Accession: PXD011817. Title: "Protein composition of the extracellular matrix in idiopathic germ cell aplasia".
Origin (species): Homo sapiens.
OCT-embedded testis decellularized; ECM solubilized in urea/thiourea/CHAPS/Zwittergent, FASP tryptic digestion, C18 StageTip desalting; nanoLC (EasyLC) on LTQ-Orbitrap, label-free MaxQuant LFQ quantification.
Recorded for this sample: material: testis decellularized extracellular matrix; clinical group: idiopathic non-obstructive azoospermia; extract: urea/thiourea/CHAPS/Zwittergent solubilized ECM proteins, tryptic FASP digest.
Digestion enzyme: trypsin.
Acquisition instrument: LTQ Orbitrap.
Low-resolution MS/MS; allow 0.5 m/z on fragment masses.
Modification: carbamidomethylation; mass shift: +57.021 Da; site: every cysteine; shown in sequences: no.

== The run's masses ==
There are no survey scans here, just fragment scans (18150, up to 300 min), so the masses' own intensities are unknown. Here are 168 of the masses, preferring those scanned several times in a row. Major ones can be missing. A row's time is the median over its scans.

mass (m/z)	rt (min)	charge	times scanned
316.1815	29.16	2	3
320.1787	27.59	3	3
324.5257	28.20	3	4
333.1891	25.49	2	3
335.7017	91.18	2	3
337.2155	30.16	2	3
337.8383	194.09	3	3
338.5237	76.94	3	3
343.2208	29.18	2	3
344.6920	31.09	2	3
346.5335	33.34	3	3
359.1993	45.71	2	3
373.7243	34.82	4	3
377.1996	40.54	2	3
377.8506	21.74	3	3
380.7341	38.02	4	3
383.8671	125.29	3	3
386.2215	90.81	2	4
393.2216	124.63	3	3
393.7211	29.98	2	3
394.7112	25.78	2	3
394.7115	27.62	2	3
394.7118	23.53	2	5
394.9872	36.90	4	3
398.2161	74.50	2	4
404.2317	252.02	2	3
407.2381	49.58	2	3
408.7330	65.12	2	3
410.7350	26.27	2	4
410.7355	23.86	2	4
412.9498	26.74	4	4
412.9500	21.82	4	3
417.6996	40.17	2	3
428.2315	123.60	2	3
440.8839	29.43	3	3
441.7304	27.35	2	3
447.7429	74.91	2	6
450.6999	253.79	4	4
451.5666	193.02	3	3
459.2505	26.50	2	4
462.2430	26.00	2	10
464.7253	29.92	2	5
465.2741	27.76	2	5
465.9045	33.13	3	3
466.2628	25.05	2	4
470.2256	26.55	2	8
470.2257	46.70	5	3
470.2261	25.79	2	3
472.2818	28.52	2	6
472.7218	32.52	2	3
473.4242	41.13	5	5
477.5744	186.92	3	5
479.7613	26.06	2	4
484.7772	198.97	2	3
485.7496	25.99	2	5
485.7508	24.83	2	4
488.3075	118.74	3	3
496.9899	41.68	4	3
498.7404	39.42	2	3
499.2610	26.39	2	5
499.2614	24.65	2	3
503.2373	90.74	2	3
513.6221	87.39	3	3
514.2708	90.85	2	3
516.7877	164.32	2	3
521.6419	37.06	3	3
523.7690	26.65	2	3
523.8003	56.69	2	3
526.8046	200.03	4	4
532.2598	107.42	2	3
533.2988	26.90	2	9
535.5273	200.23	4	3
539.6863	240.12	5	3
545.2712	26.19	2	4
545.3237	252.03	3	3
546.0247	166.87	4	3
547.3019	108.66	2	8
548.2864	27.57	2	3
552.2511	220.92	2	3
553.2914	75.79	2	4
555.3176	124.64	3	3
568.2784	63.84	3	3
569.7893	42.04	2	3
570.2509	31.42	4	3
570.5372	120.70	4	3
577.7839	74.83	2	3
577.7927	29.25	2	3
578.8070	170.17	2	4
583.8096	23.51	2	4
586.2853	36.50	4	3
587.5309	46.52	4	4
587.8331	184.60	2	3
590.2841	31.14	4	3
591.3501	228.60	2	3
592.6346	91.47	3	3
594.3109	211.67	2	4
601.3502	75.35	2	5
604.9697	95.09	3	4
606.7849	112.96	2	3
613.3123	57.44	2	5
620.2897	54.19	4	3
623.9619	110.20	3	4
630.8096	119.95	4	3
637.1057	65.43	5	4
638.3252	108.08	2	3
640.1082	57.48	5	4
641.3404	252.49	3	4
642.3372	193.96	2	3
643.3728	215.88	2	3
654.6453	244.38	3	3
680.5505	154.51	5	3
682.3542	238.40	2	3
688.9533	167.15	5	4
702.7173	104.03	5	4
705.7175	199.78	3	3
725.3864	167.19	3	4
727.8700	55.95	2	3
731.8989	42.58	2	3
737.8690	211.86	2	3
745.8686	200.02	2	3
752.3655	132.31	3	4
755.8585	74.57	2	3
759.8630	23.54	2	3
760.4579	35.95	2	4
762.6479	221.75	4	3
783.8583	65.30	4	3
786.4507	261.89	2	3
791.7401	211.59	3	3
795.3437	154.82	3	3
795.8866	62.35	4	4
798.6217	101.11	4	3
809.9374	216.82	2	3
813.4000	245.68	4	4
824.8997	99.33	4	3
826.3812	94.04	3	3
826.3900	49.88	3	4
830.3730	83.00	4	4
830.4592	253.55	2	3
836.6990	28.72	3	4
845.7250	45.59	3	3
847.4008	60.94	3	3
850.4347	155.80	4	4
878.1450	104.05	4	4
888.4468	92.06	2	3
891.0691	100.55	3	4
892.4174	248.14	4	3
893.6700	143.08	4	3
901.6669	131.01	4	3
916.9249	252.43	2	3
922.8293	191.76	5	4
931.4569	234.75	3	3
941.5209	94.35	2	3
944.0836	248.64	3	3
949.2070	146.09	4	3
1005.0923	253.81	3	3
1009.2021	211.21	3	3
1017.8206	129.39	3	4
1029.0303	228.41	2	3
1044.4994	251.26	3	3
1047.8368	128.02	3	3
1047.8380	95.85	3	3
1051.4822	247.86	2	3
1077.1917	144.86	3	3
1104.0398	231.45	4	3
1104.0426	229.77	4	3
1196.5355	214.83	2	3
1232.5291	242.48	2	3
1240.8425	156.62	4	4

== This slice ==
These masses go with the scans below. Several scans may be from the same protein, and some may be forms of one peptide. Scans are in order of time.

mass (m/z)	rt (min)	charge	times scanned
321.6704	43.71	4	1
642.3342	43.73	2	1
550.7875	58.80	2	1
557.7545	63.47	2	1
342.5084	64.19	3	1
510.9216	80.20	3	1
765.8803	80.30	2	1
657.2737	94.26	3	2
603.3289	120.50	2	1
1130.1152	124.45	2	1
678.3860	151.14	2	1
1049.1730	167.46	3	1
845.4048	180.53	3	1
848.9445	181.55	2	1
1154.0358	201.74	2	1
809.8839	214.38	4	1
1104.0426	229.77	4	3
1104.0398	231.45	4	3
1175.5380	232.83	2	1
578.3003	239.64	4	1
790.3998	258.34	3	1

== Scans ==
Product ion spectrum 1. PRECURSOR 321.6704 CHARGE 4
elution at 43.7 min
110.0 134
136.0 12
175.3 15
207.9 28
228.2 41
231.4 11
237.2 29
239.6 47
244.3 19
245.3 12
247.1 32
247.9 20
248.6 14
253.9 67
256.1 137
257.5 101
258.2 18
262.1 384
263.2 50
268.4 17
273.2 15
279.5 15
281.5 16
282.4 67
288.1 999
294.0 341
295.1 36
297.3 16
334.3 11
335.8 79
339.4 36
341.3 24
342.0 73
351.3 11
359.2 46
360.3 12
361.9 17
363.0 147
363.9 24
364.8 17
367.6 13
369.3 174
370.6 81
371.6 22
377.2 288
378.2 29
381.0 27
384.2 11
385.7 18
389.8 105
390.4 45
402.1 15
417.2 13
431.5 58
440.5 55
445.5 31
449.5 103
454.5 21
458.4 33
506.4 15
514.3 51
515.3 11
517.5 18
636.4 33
What it could be:
#1 RVLHTYHDSR - confident, 99%
Protein: Septin-6 (SEPTIN6, Q14141)
Annotation:
110.0  immonium H
228.2  a(2)
256.1  b(2)
257.5  b(6)³⁺ or y(4)²⁺
262.1  y(2)
339.4  y(5)²⁺
341.3  a(3)
359.2  y(3)-H2O
360.3  y(3)-H2O iso1
369.3  b(3)
370.6  b(9)³⁺ or y(9)-H2O³⁺
377.2  y(3)
378.2  y(3) iso1
389.8  y(6)²⁺
458.4  y(7)²⁺
514.3  y(4)
515.3  y(4) iso1

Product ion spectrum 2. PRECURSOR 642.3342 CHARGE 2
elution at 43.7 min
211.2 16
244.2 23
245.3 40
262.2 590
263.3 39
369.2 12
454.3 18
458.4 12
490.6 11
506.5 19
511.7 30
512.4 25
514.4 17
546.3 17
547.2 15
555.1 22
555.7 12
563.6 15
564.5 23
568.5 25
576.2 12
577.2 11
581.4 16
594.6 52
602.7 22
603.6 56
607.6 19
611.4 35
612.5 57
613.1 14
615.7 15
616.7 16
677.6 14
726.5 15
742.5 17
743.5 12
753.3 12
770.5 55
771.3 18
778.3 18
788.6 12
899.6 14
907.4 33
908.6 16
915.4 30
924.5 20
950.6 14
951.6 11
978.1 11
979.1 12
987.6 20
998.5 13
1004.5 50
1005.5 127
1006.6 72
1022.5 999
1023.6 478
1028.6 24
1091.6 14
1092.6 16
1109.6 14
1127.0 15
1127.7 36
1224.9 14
What it could be:
#1 RVLHTYHDSR - confident, 99%
Protein: Septin-6 (SEPTIN6, Q14141)
Annotation:
244.2  y(2)-H2O
245.3  y(2)-NH3
262.2  y(2)
564.5  y(9)²⁺
770.5  b(6)
771.3  b(6) iso1
907.4  b(7)
908.6  b(7) iso1
915.4  y(7)
1004.5  b(8)-H2O
1005.5  b(8)-NH3
1006.6  b(8)-NH3 iso1
1022.5  b(8)
1023.6  b(8) iso1
1028.6  y(8)
1127.7  y(9)

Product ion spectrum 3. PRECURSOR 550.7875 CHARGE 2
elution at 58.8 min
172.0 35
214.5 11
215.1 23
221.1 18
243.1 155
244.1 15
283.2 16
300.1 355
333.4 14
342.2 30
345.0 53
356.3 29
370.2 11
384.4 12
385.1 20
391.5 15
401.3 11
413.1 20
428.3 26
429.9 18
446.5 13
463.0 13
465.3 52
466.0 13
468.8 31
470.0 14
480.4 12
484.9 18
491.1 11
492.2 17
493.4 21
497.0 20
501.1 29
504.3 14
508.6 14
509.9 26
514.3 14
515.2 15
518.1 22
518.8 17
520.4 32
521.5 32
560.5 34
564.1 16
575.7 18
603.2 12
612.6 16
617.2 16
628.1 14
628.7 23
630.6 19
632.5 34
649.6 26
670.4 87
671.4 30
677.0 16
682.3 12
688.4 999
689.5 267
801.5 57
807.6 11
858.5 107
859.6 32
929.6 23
What it could be:
#1 K[Carbamyl]ALCTAHEK - doubtful, 20%
#2 [Carbamyl]-KALCTAHEK - doubtful, 5%
Too few site-determining ions to place the modification firmly.
Protein: Isoform 3 of Zinc finger C3HC-type protein 1 (ZC3HC1, Q86WB0-3) (or a close relative), if the peptide is right
Annotation for the first candidate:
215.1  a(2)
243.1  b(2)
300.1  b(5)-H2O²⁺
356.3  b(3)
465.3  y(8)²⁺
670.4  b(6)-H2O
688.4  b(6)
689.5  b(6) iso1
858.5  y(7)
859.6  y(7) iso1
929.6  y(8)

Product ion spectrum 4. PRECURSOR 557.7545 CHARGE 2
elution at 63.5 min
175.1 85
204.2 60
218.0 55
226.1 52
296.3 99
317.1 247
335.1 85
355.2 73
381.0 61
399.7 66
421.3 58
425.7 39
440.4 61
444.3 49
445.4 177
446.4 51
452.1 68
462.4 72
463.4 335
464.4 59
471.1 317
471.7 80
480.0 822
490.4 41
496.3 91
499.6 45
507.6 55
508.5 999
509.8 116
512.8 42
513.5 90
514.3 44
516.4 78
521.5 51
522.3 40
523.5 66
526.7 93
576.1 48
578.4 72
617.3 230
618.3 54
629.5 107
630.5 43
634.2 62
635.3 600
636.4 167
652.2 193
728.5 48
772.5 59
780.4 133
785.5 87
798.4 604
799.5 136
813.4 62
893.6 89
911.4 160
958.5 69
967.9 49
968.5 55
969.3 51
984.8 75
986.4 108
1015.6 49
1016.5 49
What it could be:
#1 VGCYGDKMGK - confident, 99%
Protein: Versican core protein (VCAN, P13611)
Annotation:
204.2  y(2)
317.1  b(3)
335.1  y(3)
399.7  y(7)²⁺
463.4  y(4)
464.4  y(4) iso1
480.0  y(8)²⁺
508.5  y(9)²⁺
578.4  y(5)
617.3  y(6)-H2O
634.2  b(6)-H2O
635.3  y(6)
636.4  y(6) iso1
652.2  b(6)
780.4  b(7) or y(7)-H2O
798.4  y(7)
799.5  y(7) iso1
911.4  b(8)
958.5  y(8)
968.5  b(9)
1015.6  y(9)

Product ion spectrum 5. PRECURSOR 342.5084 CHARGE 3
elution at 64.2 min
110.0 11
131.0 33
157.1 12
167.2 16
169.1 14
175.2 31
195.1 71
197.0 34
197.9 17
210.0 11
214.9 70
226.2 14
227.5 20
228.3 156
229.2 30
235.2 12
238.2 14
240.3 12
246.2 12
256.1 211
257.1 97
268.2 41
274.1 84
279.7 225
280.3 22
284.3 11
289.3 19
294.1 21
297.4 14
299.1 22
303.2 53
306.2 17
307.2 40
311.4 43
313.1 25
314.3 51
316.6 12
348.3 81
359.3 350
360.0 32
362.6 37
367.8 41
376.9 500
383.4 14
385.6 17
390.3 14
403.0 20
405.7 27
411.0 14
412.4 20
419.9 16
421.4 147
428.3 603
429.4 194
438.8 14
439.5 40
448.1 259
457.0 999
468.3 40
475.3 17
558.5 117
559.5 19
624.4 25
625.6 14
What it could be:
#1 LCGHHFVR - confident, 99%
Protein: Insulin-like 3 (INSL3, P51460)
Annotation:
175.2  y(1)
256.1  b(2)-H2O or y(2)-H2O
274.1  y(2) or b(2)
279.7  y(4)²⁺
348.3  y(5)²⁺
376.9  y(6)²⁺ or b(6)²⁺
421.4  y(3)
457.0  y(7)²⁺
468.3  b(4)
558.5  y(4)
559.5  y(4) iso1

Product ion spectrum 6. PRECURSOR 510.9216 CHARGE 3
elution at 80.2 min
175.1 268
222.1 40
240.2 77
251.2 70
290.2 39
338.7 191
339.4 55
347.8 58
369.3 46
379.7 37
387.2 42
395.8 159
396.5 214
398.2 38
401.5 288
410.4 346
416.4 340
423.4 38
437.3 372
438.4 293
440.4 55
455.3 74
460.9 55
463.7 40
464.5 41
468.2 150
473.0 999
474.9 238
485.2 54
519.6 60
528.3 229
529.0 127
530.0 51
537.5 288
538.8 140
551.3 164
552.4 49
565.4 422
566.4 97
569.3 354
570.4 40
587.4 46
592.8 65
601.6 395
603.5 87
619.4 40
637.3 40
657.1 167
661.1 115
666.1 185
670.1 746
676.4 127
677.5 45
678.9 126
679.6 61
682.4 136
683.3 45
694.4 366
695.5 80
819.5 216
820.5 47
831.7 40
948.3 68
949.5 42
What it could be:
#1 EAEKELHEKFDR - fairly confident, 90%
Protein: Septin-6 (SEPTIN6, Q14141)
Annotation:
175.1  y(1)
290.2  y(2)
347.8  y(5)²⁺
401.5  y(9)³⁺
410.4  b(7)-H2O²⁺
416.4  y(6)²⁺
437.3  y(3)
440.4  b(4)-H2O
468.2  y(11)³⁺
473.0  y(7)²⁺
474.9  b(8)-H2O²⁺
528.3  y(8)-H2O²⁺
537.5  y(8)²⁺
538.8  b(9)-H2O²⁺
565.4  y(4)
566.4  y(4) iso1
569.3  b(5)-H2O
587.4  b(5)
601.6  y(9)²⁺
666.1  y(10)²⁺
670.1  b(11)-H2O²⁺
676.4  y(5)-H2O
677.5  y(5)-H2O iso1
678.9  b(11)²⁺
682.4  b(6)-H2O
683.3  b(6)-H2O iso1
694.4  y(5)
695.5  y(5) iso1
819.5  b(7)-H2O
831.7  y(6)

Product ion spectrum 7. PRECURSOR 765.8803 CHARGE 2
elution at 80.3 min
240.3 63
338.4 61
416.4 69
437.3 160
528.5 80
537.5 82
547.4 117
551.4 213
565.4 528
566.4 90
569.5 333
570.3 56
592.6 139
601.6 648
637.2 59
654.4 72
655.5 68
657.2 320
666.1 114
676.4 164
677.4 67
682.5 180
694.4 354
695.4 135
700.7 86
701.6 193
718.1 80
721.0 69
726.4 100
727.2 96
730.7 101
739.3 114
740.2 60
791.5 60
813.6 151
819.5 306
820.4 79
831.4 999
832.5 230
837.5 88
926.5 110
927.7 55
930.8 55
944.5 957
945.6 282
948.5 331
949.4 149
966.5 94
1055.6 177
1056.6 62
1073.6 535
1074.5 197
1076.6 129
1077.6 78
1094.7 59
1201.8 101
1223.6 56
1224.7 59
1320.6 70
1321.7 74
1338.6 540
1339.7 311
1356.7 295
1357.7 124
The same neutral mass as scan 6, in a different charge state and at about the same time. The peaks in common include that scan's y(3), y(4), y(5), y(6), y(6)²⁺, y(8)²⁺, y(9)²⁺ and y(10)²⁺.
What it could be:
#1 EAEKELHEKFDR - fairly confident, 90%
Protein: Septin-6 (SEPTIN6, Q14141)
Annotation:
416.4  y(6)²⁺
437.3  y(3)
528.5  y(8)-H2O²⁺
537.5  y(8)²⁺
547.4  y(4)-H2O
565.4  y(4)
566.4  y(4) iso1
569.5  b(5)-H2O
592.6  y(9)-H2O²⁺
601.6  y(9)²⁺
666.1  y(10)²⁺
676.4  y(5)-H2O
694.4  y(5)
695.4  y(5) iso1
701.6  y(11)²⁺
819.5  b(7)-H2O
831.4  y(6)
832.5  y(6) iso1
837.5  b(7)
926.5  y(7)-H2O
944.5  y(7)
945.6  y(7) iso1
948.5  b(8)-H2O
966.5  b(8)
1055.6  y(8)-H2O
1073.6  y(8)
1074.5  y(8) iso1
1076.6  b(9)-H2O
1094.7  b(9)
1201.8  y(9)
1223.6  b(10)-H2O
1224.7  b(10)-NH3
1338.6  b(11)-H2O
1339.7  b(11)-H2O iso1
1356.7  b(11)
1357.7  b(11) iso1

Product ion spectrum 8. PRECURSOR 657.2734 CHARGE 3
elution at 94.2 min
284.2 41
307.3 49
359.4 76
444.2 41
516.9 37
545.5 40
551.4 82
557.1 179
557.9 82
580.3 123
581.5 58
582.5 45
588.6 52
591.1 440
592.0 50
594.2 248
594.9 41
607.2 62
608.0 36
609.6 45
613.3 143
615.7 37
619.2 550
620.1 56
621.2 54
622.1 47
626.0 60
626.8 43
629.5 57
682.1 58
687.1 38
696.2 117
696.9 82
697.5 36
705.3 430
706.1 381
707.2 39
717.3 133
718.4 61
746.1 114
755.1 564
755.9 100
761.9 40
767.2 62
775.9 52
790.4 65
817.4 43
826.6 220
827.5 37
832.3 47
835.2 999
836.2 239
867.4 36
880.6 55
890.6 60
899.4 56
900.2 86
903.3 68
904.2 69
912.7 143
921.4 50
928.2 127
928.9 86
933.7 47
What it could be:
#1 N[Deamidated]GECVNDRGSYHCICK - fairly confident, 95%
Protein: Fibrillin-1 (FBN1, P35555)
Annotation:
557.1  y(13)³⁺
580.3  y(4)
591.1  y(9)²⁺
619.2  y(15)³⁺
696.2  b(12)²⁺ or y(11)-H2O²⁺
705.3  y(11)²⁺
717.3  y(5)
718.4  y(5) iso1
755.1  y(12)²⁺
775.9  b(13)²⁺
790.4  b(7)
835.2  y(13)²⁺
899.4  y(14)²⁺
912.7  b(15)²⁺
928.2  y(15)²⁺

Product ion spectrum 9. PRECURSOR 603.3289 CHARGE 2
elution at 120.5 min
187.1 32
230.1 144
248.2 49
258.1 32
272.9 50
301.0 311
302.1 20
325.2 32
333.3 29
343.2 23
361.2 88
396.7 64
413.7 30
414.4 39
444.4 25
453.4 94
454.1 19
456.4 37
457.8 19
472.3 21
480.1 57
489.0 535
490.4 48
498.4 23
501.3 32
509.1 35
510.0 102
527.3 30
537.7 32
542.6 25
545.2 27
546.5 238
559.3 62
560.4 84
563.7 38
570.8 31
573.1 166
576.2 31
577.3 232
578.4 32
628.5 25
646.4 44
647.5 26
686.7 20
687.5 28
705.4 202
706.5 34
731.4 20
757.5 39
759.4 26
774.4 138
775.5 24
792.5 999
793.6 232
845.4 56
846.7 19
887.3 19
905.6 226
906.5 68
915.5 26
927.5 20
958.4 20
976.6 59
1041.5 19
What it could be:
#1 [Carbamyl]-ADAISKSELTK - fairly confident, 90%
Protein: Septin-6 (SEPTIN6, Q14141)
Annotation:
230.1  b(2)
248.2  y(2)
301.0  b(3)
343.2  y(3)-H2O
361.2  y(3)
396.7  y(7)²⁺
453.4  y(8)²⁺
472.3  y(4)-H2O
489.0  y(9)²⁺
490.4  y(4)
501.3  b(5)
546.5  y(10)²⁺
559.3  y(5)-H2O
560.4  y(5)-NH3
577.3  y(5)
578.4  y(5) iso1
687.5  y(6)-H2O
705.4  y(6)
706.5  y(6) iso1
774.4  y(7)-H2O
792.5  y(7)
793.6  y(7) iso1
845.4  b(8)
905.6  y(8)
906.5  y(8) iso1
976.6  y(9)
1041.5  b(10)-H2O

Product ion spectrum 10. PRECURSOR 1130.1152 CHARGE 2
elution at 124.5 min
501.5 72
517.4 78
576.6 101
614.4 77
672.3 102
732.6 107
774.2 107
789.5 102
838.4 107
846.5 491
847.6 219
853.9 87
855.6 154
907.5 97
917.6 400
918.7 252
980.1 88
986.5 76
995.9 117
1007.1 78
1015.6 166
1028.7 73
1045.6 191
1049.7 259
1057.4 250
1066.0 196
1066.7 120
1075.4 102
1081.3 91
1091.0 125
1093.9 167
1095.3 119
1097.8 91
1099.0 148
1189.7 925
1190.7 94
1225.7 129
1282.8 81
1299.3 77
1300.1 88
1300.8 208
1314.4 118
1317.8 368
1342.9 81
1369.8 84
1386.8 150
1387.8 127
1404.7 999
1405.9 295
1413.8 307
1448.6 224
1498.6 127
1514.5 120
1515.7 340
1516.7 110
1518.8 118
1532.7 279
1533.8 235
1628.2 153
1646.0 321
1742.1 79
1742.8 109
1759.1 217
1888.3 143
What it could be:
#1 KTAAELLQSQGSQAGGSQTLKR - confident, 99%
Protein: Septin-6 (SEPTIN6, Q14141)
Annotation:
517.4  y(4)
614.4  b(6)
732.6  y(6)
789.5  y(7)
846.5  y(8)
847.6  y(8) iso1
855.6  b(8)
917.6  y(9)
918.7  y(9) iso1
980.1  y(19)²⁺
1015.6  y(20)²⁺
1028.7  y(10)-NH3
1045.6  y(10)
1189.7  y(12)
1190.7  y(12) iso1
1317.8  y(13)
1342.9  b(13)
1386.8  y(14)-H2O
1387.8  y(14)-H2O iso1
1404.7  y(14)
1405.9  y(14) iso1
1413.8  b(14)
1532.7  y(15)
1533.8  y(15) iso1
1646.0  y(16)
1742.1  y(17)-NH3
1742.8  b(18)
1759.1  y(17)

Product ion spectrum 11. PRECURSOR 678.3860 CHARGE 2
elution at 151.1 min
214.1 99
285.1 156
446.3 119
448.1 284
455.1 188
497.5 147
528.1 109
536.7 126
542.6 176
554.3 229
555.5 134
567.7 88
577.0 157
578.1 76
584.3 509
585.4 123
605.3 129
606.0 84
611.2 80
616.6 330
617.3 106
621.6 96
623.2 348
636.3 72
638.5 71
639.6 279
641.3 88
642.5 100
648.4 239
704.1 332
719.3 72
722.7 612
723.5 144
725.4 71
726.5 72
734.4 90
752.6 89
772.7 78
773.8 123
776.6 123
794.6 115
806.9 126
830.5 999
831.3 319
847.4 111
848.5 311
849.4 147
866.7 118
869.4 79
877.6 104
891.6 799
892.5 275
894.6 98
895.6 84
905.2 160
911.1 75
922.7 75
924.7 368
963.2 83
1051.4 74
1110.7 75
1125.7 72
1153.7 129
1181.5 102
What it could be:
#1 [Carbamyl]-GLAYPARPAQLR - fairly confident, 85%
Protein: LEM domain-containing protein 2 (LEMD2, Q8NC56)
Annotation:
214.1  b(2)
285.1  b(3)
448.1  b(4)
455.1  y(8)²⁺
584.3  y(5)
585.4  y(5) iso1
869.4  b(8)
1051.4  b(10)-NH3
1125.7  y(10)-NH3
1181.5  b(11)

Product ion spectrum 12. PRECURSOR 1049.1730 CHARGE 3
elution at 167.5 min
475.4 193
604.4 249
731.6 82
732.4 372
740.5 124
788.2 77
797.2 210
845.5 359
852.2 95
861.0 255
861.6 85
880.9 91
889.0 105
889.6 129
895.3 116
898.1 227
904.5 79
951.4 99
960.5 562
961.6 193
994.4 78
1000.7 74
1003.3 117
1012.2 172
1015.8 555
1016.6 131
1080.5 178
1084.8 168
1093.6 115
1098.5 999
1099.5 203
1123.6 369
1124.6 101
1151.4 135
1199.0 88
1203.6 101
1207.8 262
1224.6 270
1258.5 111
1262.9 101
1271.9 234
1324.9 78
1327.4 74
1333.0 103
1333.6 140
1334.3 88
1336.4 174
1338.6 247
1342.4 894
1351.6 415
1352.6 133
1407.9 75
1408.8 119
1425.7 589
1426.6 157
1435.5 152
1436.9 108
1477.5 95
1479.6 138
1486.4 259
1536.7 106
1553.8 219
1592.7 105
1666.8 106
What it could be:
#1 FEGEPATHTQPGVQLQSNTYDLQESNVR - confident, 99%
Protein: Septin-6 (SEPTIN6, Q14141)
Annotation:
475.4  y(4)
604.4  y(5)
731.6  b(14)-H2O²⁺
732.4  y(6)
740.5  b(14)²⁺
788.2  b(15)-H2O²⁺
797.2  b(15)²⁺
845.5  y(7)
852.2  b(16)-H2O²⁺
861.0  b(16)²⁺
895.3  y(24)³⁺ or b(17)-H2O²⁺
898.1  y(15)²⁺
904.5  b(17)²⁺
960.5  y(8)
994.4  y(27)-H2O³⁺
1003.3  b(19)-H2O²⁺
1012.2  b(19)²⁺
1015.8  y(18)-H2O²⁺
1080.5  b(10)-H2O
1084.8  b(20)-H2O²⁺
1093.6  b(20)²⁺
1098.5  b(10)
1099.5  b(10) iso1
1123.6  y(9)
1124.6  y(9) iso1
1151.4  b(21)²⁺
1207.8  y(21)²⁺ or b(22)²⁺
1224.6  y(10)
1258.5  y(22)²⁺
1262.9  b(23)-H2O²⁺
1271.9  b(23)²⁺
1327.4  b(24)-H2O²⁺
1333.6  b(13)-H2O
1336.4  b(24)²⁺
1338.6  y(11)
1342.4  y(24)²⁺
1351.6  b(13)
1352.6  b(13) iso1
1425.7  y(12)
1426.6  y(12) iso1
1435.5  y(26)²⁺
1436.9  b(26)²⁺
1479.6  b(14)
1486.4  b(27)²⁺
1536.7  y(13)-NH3
1553.8  y(13)
1592.7  b(15)
1666.8  y(14)

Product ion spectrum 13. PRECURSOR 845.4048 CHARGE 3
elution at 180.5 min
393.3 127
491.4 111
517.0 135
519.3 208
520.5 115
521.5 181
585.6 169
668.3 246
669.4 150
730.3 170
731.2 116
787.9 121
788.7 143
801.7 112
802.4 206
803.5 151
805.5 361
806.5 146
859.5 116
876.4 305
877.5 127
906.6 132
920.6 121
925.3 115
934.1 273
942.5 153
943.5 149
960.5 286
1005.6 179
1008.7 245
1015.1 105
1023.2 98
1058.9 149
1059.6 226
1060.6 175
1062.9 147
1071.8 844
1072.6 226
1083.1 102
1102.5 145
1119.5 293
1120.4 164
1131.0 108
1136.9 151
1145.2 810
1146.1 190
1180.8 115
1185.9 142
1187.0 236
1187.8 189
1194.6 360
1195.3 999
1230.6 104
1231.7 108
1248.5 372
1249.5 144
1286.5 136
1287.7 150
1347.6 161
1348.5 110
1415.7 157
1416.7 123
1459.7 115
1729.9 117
What it could be:
#1 ARQYPWGTVQVENEAHCDFVK - confident, 99%
Protein: Septin-6 (SEPTIN6, Q14141)
Annotation:
393.3  y(3)
491.4  y(4)-NH3 or a(4)
519.3  b(4)
668.3  y(5)
787.9  y(13)²⁺
802.4  b(6)
805.5  y(6)
806.5  y(6) iso1
859.5  b(7)
876.4  y(7)
877.5  y(7) iso1
934.1  b(16)²⁺
942.5  b(8)-H2O
960.5  b(8)
1005.6  y(8)
1008.7  y(17)²⁺
1059.6  b(9)
1060.6  b(9) iso1
1071.8  b(18)²⁺
1102.5  y(9)-NH3
1119.5  y(9)
1120.4  y(9) iso1
1145.2  b(19)²⁺
1194.6  b(20)²⁺
1248.5  y(10)
1249.5  y(10) iso1
1347.6  y(11)
1348.5  y(11) iso1
1415.7  b(12)
1416.7  b(12) iso1
1729.9  b(15)

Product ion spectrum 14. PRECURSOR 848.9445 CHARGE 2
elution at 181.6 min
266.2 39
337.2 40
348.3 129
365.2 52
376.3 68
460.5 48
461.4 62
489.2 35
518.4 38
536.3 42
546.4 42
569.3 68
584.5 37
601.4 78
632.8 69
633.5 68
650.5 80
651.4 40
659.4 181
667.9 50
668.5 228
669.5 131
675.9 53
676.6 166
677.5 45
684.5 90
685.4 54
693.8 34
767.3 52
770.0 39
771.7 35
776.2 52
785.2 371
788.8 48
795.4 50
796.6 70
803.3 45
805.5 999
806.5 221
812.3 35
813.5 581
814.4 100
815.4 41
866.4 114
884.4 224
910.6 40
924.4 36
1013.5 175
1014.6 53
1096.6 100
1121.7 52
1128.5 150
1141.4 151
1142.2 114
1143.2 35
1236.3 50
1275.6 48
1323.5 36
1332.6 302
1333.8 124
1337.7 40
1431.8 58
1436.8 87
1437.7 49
What it could be:
#1 AGHVGFDSLPDQLVNK - confident, 99%
Protein: Septin-6 (SEPTIN6, Q14141)
Annotation:
266.2  b(3)
337.2  a(4)
365.2  b(4)
569.3  b(6)
601.4  y(5)
684.5  b(7)
785.2  y(14)²⁺
795.4  y(7)-H2O
813.5  y(7)
814.4  y(7) iso1
866.4  b(9)-H2O
884.4  b(9)
1013.5  y(9)
1014.6  y(9) iso1
1096.6  b(11)
1128.5  y(10)
1275.6  y(11)
1332.6  y(12)
1333.8  y(12) iso1
1337.7  b(13)
1431.8  y(13)
1436.8  b(14)
1437.7  b(14) iso1

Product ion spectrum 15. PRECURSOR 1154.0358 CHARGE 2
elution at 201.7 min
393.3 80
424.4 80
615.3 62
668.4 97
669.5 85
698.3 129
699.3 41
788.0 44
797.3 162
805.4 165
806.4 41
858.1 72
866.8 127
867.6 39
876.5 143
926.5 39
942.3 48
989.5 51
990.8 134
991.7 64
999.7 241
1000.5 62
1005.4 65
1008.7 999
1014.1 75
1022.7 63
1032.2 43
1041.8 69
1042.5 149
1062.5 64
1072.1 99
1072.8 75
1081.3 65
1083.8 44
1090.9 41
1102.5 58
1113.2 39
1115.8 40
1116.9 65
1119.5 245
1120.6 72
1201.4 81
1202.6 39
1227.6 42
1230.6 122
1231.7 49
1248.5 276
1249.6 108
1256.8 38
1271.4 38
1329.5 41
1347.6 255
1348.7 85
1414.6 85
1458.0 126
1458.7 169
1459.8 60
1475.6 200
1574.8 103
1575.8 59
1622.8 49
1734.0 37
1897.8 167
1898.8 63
Relative to scan 13, this peptide measures about 227.14 Da lighter. Shared peaks include that scan's y(6), y(7), y(8), y(9), y(10), y(11), y(13)²⁺ and y(17)²⁺.
What it could be:
#1 QYPWGTVQVENEAHCDFVK - confident, 99%
Protein: Septin-6 (SEPTIN6, Q14141)
Annotation:
393.3  y(3)
615.3  b(5)-NH3
668.4  y(5)
788.0  y(13)²⁺
805.4  y(6)
806.4  y(6) iso1
866.8  y(15)²⁺
876.5  y(7)
942.3  b(8)-H2O
999.7  y(17)-H2O²⁺
1005.4  y(8)
1008.7  y(17)²⁺
1042.5  b(9)-NH3
1072.1  b(18)-H2O²⁺
1102.5  y(9)-NH3
1119.5  y(9)
1120.6  y(9) iso1
1230.6  y(10)-H2O
1231.7  y(10)-H2O iso1
1248.5  y(10)
1249.6  y(10) iso1
1347.6  y(11)
1348.7  y(11) iso1
1414.6  b(12)-NH3
1475.6  y(12)
1574.8  y(13)
1575.8  y(13) iso1
1622.8  b(14)-NH3
1897.8  b(16)-NH3
1898.8  b(16)-NH3 iso1

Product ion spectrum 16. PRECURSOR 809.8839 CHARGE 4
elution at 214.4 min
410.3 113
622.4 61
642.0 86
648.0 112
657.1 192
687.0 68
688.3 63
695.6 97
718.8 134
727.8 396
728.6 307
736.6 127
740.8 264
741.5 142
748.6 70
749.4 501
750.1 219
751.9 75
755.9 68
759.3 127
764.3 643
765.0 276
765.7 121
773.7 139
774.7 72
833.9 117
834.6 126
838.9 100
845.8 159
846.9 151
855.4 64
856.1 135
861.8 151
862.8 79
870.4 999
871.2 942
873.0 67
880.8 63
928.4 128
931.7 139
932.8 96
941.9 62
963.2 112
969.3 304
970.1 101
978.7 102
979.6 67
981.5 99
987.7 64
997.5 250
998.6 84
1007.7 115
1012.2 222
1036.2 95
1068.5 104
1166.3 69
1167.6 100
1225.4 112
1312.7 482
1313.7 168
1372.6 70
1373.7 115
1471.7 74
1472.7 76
What it could be:
#1 [Carbamyl]-CKLEEMGFKDTDPDSKPFSLQETYEAK - tentative, 55%
#2 CK[Carbamyl]LEEMGFKDTDPDSKPFSLQETYEAK - doubtful, 10%
#3 CKLEEMGFK[Carbamyl]DTDPDSKPFSLQETYEAK - doubtful, 5%
Too few site-determining ions to place the modification firmly.
Protein: Septin-6 (SEPTIN6, Q14141) (or a close relative), if the peptide is right
Annotation for the first candidate:
657.1  y(11)²⁺
749.4  b(12)²⁺
764.3  y(13)²⁺
855.4  b(14)²⁺
870.4  y(15)²⁺
928.4  y(16)²⁺
931.7  y(24)³⁺
963.2  b(16)²⁺
969.3  y(25)³⁺
978.7  y(17)²⁺
981.5  y(8)
1036.2  y(18)²⁺
1068.5  y(9)
1166.3  b(9)
1312.7  y(11)

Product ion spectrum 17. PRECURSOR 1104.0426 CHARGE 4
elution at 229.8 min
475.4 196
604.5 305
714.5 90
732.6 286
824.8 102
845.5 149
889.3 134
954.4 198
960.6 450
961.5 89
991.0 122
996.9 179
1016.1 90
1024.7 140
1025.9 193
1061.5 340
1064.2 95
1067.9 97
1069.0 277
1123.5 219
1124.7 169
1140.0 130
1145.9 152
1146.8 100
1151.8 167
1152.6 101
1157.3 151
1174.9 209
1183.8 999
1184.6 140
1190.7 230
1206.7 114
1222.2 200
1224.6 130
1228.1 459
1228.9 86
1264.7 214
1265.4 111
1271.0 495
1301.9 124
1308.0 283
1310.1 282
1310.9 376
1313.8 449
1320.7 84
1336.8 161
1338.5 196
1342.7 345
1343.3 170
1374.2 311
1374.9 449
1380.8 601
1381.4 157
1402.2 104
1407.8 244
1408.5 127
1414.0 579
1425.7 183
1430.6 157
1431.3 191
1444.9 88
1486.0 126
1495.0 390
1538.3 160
Against scan 12, the neutral mass is about 1267.64 Da heavier. The peaks in common include that scan's y(4), y(5), y(6), y(7), y(8), y(10) and y(12). Moved by the same mass, divided by the ion's charge: scan 12's b(14)²⁺ to 1374.2 (b(25)²⁺ here), b(16)²⁺ to 1495.0 (b(27)²⁺ here), b(17)²⁺ to 1538.3 (b(28)²⁺ here).
What it could be:
#1 STLM[Oxidation]DTLFNTKFEGEPATHTQPGVQLQSNTYDLQESNVR - fairly confident, 90%
Protein: Septin-6 (SEPTIN6, Q14141)
Annotation:
475.4  y(4)
604.5  y(5)
714.5  y(6)-H2O
732.6  y(6)
845.5  y(7)
954.4  b(26)³⁺
960.6  y(8)
961.5  y(8) iso1
1024.7  y(18)²⁺
1064.2  b(29)³⁺
1123.5  y(9) or b(10)-NH3
1174.9  b(21)-H2O²⁺
1183.8  b(21)²⁺
1224.6  y(10)
1228.1  b(33)³⁺
1271.0  b(34)³⁺
1310.1  b(24)²⁺
1313.8  b(35)³⁺
1320.7  y(11)-H2O
1374.2  b(25)²⁺
1380.8  b(37)³⁺
1414.0  b(38)³⁺
1425.7  y(12)
1486.0  b(27)-H2O²⁺
1495.0  b(27)²⁺
1538.3  b(28)²⁺

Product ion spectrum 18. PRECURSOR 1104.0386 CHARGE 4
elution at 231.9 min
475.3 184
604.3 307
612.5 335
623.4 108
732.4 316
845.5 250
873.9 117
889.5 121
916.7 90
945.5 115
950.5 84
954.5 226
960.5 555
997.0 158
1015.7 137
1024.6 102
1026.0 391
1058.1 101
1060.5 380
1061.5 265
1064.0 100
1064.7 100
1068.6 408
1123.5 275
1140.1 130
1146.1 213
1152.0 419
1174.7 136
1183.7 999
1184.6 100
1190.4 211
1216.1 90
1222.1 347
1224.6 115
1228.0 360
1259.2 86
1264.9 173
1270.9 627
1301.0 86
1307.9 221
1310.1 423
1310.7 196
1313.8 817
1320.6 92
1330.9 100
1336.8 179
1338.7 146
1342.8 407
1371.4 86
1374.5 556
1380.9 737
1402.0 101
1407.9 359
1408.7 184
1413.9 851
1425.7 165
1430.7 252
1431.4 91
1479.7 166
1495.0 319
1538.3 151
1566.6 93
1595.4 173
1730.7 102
Same precursor as scan 17, but 2 min later. Shared peaks include that scan's y(4), y(5), y(6), y(7), y(8), y(10), y(12) and y(18)²⁺.
What it could be:
#1 STLM[Oxidation]DTLFNTKFEGEPATHTQPGVQLQSNTYDLQESNVR - confident, 98%
Protein: Septin-6 (SEPTIN6, Q14141)
Annotation:
475.3  y(4)
604.3  y(5)
732.4  y(6)
845.5  y(7)
873.9  b(24)³⁺
916.7  b(25)³⁺
954.5  b(26)³⁺
960.5  y(8)
997.0  b(27)³⁺
1024.6  y(18)²⁺
1026.0  b(28)³⁺
1064.0  b(29)³⁺
1123.5  y(9)
1152.0  b(31)³⁺
1174.7  b(21)-H2O²⁺
1183.7  b(21)²⁺
1190.4  b(32)³⁺
1224.6  y(10)
1228.0  b(33)³⁺
1270.9  b(34)³⁺
1310.1  b(24)²⁺
1313.8  b(35)³⁺
1320.6  y(11)-H2O
1338.7  y(11)
1371.4  y(36)³⁺
1374.5  b(25)²⁺
1380.9  b(37)³⁺
1413.9  b(38)³⁺
1425.7  y(12)
1430.7  b(26)²⁺
1495.0  b(27)²⁺
1538.3  b(28)²⁺
1595.4  b(29)²⁺
1730.7  b(15)

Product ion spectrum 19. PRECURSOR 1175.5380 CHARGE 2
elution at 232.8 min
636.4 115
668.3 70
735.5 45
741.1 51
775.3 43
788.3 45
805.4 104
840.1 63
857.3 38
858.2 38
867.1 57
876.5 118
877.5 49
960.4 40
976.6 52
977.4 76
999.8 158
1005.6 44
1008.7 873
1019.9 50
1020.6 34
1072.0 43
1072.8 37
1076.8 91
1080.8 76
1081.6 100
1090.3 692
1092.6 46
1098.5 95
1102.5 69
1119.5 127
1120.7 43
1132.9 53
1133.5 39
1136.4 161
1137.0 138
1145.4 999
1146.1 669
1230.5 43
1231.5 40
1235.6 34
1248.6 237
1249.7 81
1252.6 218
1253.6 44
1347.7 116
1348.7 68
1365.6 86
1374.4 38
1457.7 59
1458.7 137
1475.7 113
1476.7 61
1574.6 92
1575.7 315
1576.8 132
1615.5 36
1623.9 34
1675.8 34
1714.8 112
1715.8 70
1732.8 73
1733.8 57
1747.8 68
Compared with scan 15, this peptide measures about 43.00 Da heavier. Shared peaks include that scan's y(8), y(9), y(10), y(11), y(12), y(13), y(15)²⁺ and y(17)²⁺.
What it could be:
#1 [Carbamyl]-QYPWGTVQVENEAHCDFVK - fairly confident, 90%
Protein: Septin-6 (SEPTIN6, Q14141)
Annotation:
668.3  y(5)
788.3  y(6)-NH3
805.4  y(6)
867.1  y(15)²⁺
876.5  y(7)
877.5  y(7) iso1
1005.6  y(8)
1008.7  y(17)²⁺
1090.3  y(18)²⁺
1119.5  y(9)
1120.7  y(9) iso1
1230.5  y(10)-H2O
1248.6  y(10)
1249.7  y(10) iso1
1347.7  y(11)
1348.7  y(11) iso1
1458.7  y(12)-NH3
1475.7  y(12)
1476.7  y(12) iso1
1574.6  y(13)
1675.8  y(14)
1714.8  y(15)-H2O
1732.8  y(15)
1733.8  y(15) iso1

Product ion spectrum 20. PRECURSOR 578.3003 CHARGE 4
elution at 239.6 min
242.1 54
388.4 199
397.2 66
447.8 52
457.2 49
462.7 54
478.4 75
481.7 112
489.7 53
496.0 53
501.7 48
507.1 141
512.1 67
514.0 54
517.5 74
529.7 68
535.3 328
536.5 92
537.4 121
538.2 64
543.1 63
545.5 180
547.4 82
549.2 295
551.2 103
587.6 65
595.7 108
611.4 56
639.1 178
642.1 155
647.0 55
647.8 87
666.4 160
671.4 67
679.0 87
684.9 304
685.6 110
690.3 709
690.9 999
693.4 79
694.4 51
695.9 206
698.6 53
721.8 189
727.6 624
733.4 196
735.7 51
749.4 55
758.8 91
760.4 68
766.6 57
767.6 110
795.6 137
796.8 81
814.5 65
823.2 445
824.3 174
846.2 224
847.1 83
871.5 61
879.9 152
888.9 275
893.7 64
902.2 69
What it could be:
#1 LQGAHLTSILSHEEQMFVNR - confident, 99%
Protein: Versican core protein (VCAN, P13611)
Annotation:
242.1  b(2)
388.4  y(3)
535.3  y(4)
536.5  y(4) iso1
549.2  b(15)³⁺
639.1  y(10)²⁺
666.4  y(5)
685.6  b(13)-H2O²⁺
733.4  y(19)³⁺
795.6  y(13)²⁺
823.2  b(15)²⁺
846.2  y(14)²⁺
888.9  b(16)²⁺

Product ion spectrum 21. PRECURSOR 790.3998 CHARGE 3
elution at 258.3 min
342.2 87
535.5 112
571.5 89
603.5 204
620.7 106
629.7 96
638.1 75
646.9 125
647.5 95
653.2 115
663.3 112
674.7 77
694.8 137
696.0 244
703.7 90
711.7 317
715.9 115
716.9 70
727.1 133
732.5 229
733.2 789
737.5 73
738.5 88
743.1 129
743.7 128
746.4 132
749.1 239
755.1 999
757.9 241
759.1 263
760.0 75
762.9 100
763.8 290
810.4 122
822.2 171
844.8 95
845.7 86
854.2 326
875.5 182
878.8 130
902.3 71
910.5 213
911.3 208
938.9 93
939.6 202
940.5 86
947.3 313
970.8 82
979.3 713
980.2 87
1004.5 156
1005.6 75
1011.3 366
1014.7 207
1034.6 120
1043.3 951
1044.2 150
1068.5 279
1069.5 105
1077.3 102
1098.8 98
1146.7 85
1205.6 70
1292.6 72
What it could be:
#1 [Carbamyl]-LQGAHLTSILSHEEQM[Oxidation]FVNR - leaning, 80%
Protein: Versican core protein (VCAN, P13611), if the peptide is right
Annotation:
342.2  b(3)
535.5  y(4)
603.5  y(9)²⁺
646.9  y(10)²⁺
653.2  y(16)³⁺
663.3  b(6)
696.0  y(18)³⁺
703.7  y(11)²⁺
715.9  b(13)²⁺
738.5  y(19)³⁺
746.4  b(7)-H2O
810.4  y(6)
844.8  b(15)²⁺ or y(14)-H2O²⁺
854.2  y(14)²⁺
910.5  y(15)²⁺
939.6  y(7)
940.5  y(7) iso1
979.3  y(16)²⁺
1014.7  y(17)²⁺
1043.3  y(18)²⁺
1068.5  y(8)
1069.5  y(8) iso1
1146.7  b(11)-H2O
1205.6  y(9)
1292.6  y(10)

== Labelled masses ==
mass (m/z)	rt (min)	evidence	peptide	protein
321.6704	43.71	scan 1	RVLHTYHDSR	SEPTIN6
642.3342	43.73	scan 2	RVLHTYHDSR	SEPTIN6
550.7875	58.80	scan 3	K[Carbamyl]ALCTAHEK (only a guess)	ZC3HC1 (or a close relative), if the peptide is right
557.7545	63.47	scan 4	VGCYGDKMGK	VCAN
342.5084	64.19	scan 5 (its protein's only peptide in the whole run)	LCGHHFVR	INSL3 (rests on one peptide)
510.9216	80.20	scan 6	EAEKELHEKFDR	SEPTIN6
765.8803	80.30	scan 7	EAEKELHEKFDR	SEPTIN6
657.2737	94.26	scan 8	N[Deamidated]GECVNDRGSYHCICK	FBN1
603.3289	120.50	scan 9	[Carbamyl]-ADAISKSELTK	SEPTIN6
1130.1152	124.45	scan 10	KTAAELLQSQGSQAGGSQTLKR	SEPTIN6
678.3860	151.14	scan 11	[Carbamyl]-GLAYPARPAQLR	LEMD2
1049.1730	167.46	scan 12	FEGEPATHTQPGVQLQSNTYDLQESNVR	SEPTIN6
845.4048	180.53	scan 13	ARQYPWGTVQVENEAHCDFVK	SEPTIN6
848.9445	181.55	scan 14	AGHVGFDSLPDQLVNK	SEPTIN6
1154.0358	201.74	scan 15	QYPWGTVQVENEAHCDFVK	SEPTIN6
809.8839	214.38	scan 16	[Carbamyl]-CKLEEMGFKDTDPDSKPFSLQETYEAK (uncertain)	SEPTIN6 (or a close relative), if the peptide is right
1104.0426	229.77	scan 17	STLM[Oxidation]DTLFNTKFEGEPATHTQPGVQLQSNTYDLQESNVR	SEPTIN6
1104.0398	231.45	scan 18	STLM[Oxidation]DTLFNTKFEGEPATHTQPGVQLQSNTYDLQESNVR	SEPTIN6
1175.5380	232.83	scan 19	[Carbamyl]-QYPWGTVQVENEAHCDFVK	SEPTIN6
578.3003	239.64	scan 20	LQGAHLTSILSHEEQMFVNR	VCAN
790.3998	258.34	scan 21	[Carbamyl]-LQGAHLTSILSHEEQM[Oxidation]FVNR (uncertain)	VCAN, if the peptide is right

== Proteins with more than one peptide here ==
- Scans 1, 2, 6, 7, 9, 10, 12, 13, 14, 15, 17, 18 and 19: 9 peptides of Septin-6 (SEPTIN6, Q14141). These scans cover residues 20-35, 56-94, 138-147, 186-196, 253-273, 359-370 and 400-421 of its 434 residues. Scan 16 may belong here too.
- Scans 4 and 20: 2 peptides of Versican core protein (VCAN, P13611). These scans cover residues 215-224 and 3199-3218 of its 3396 residues. Scan 21 may belong here too.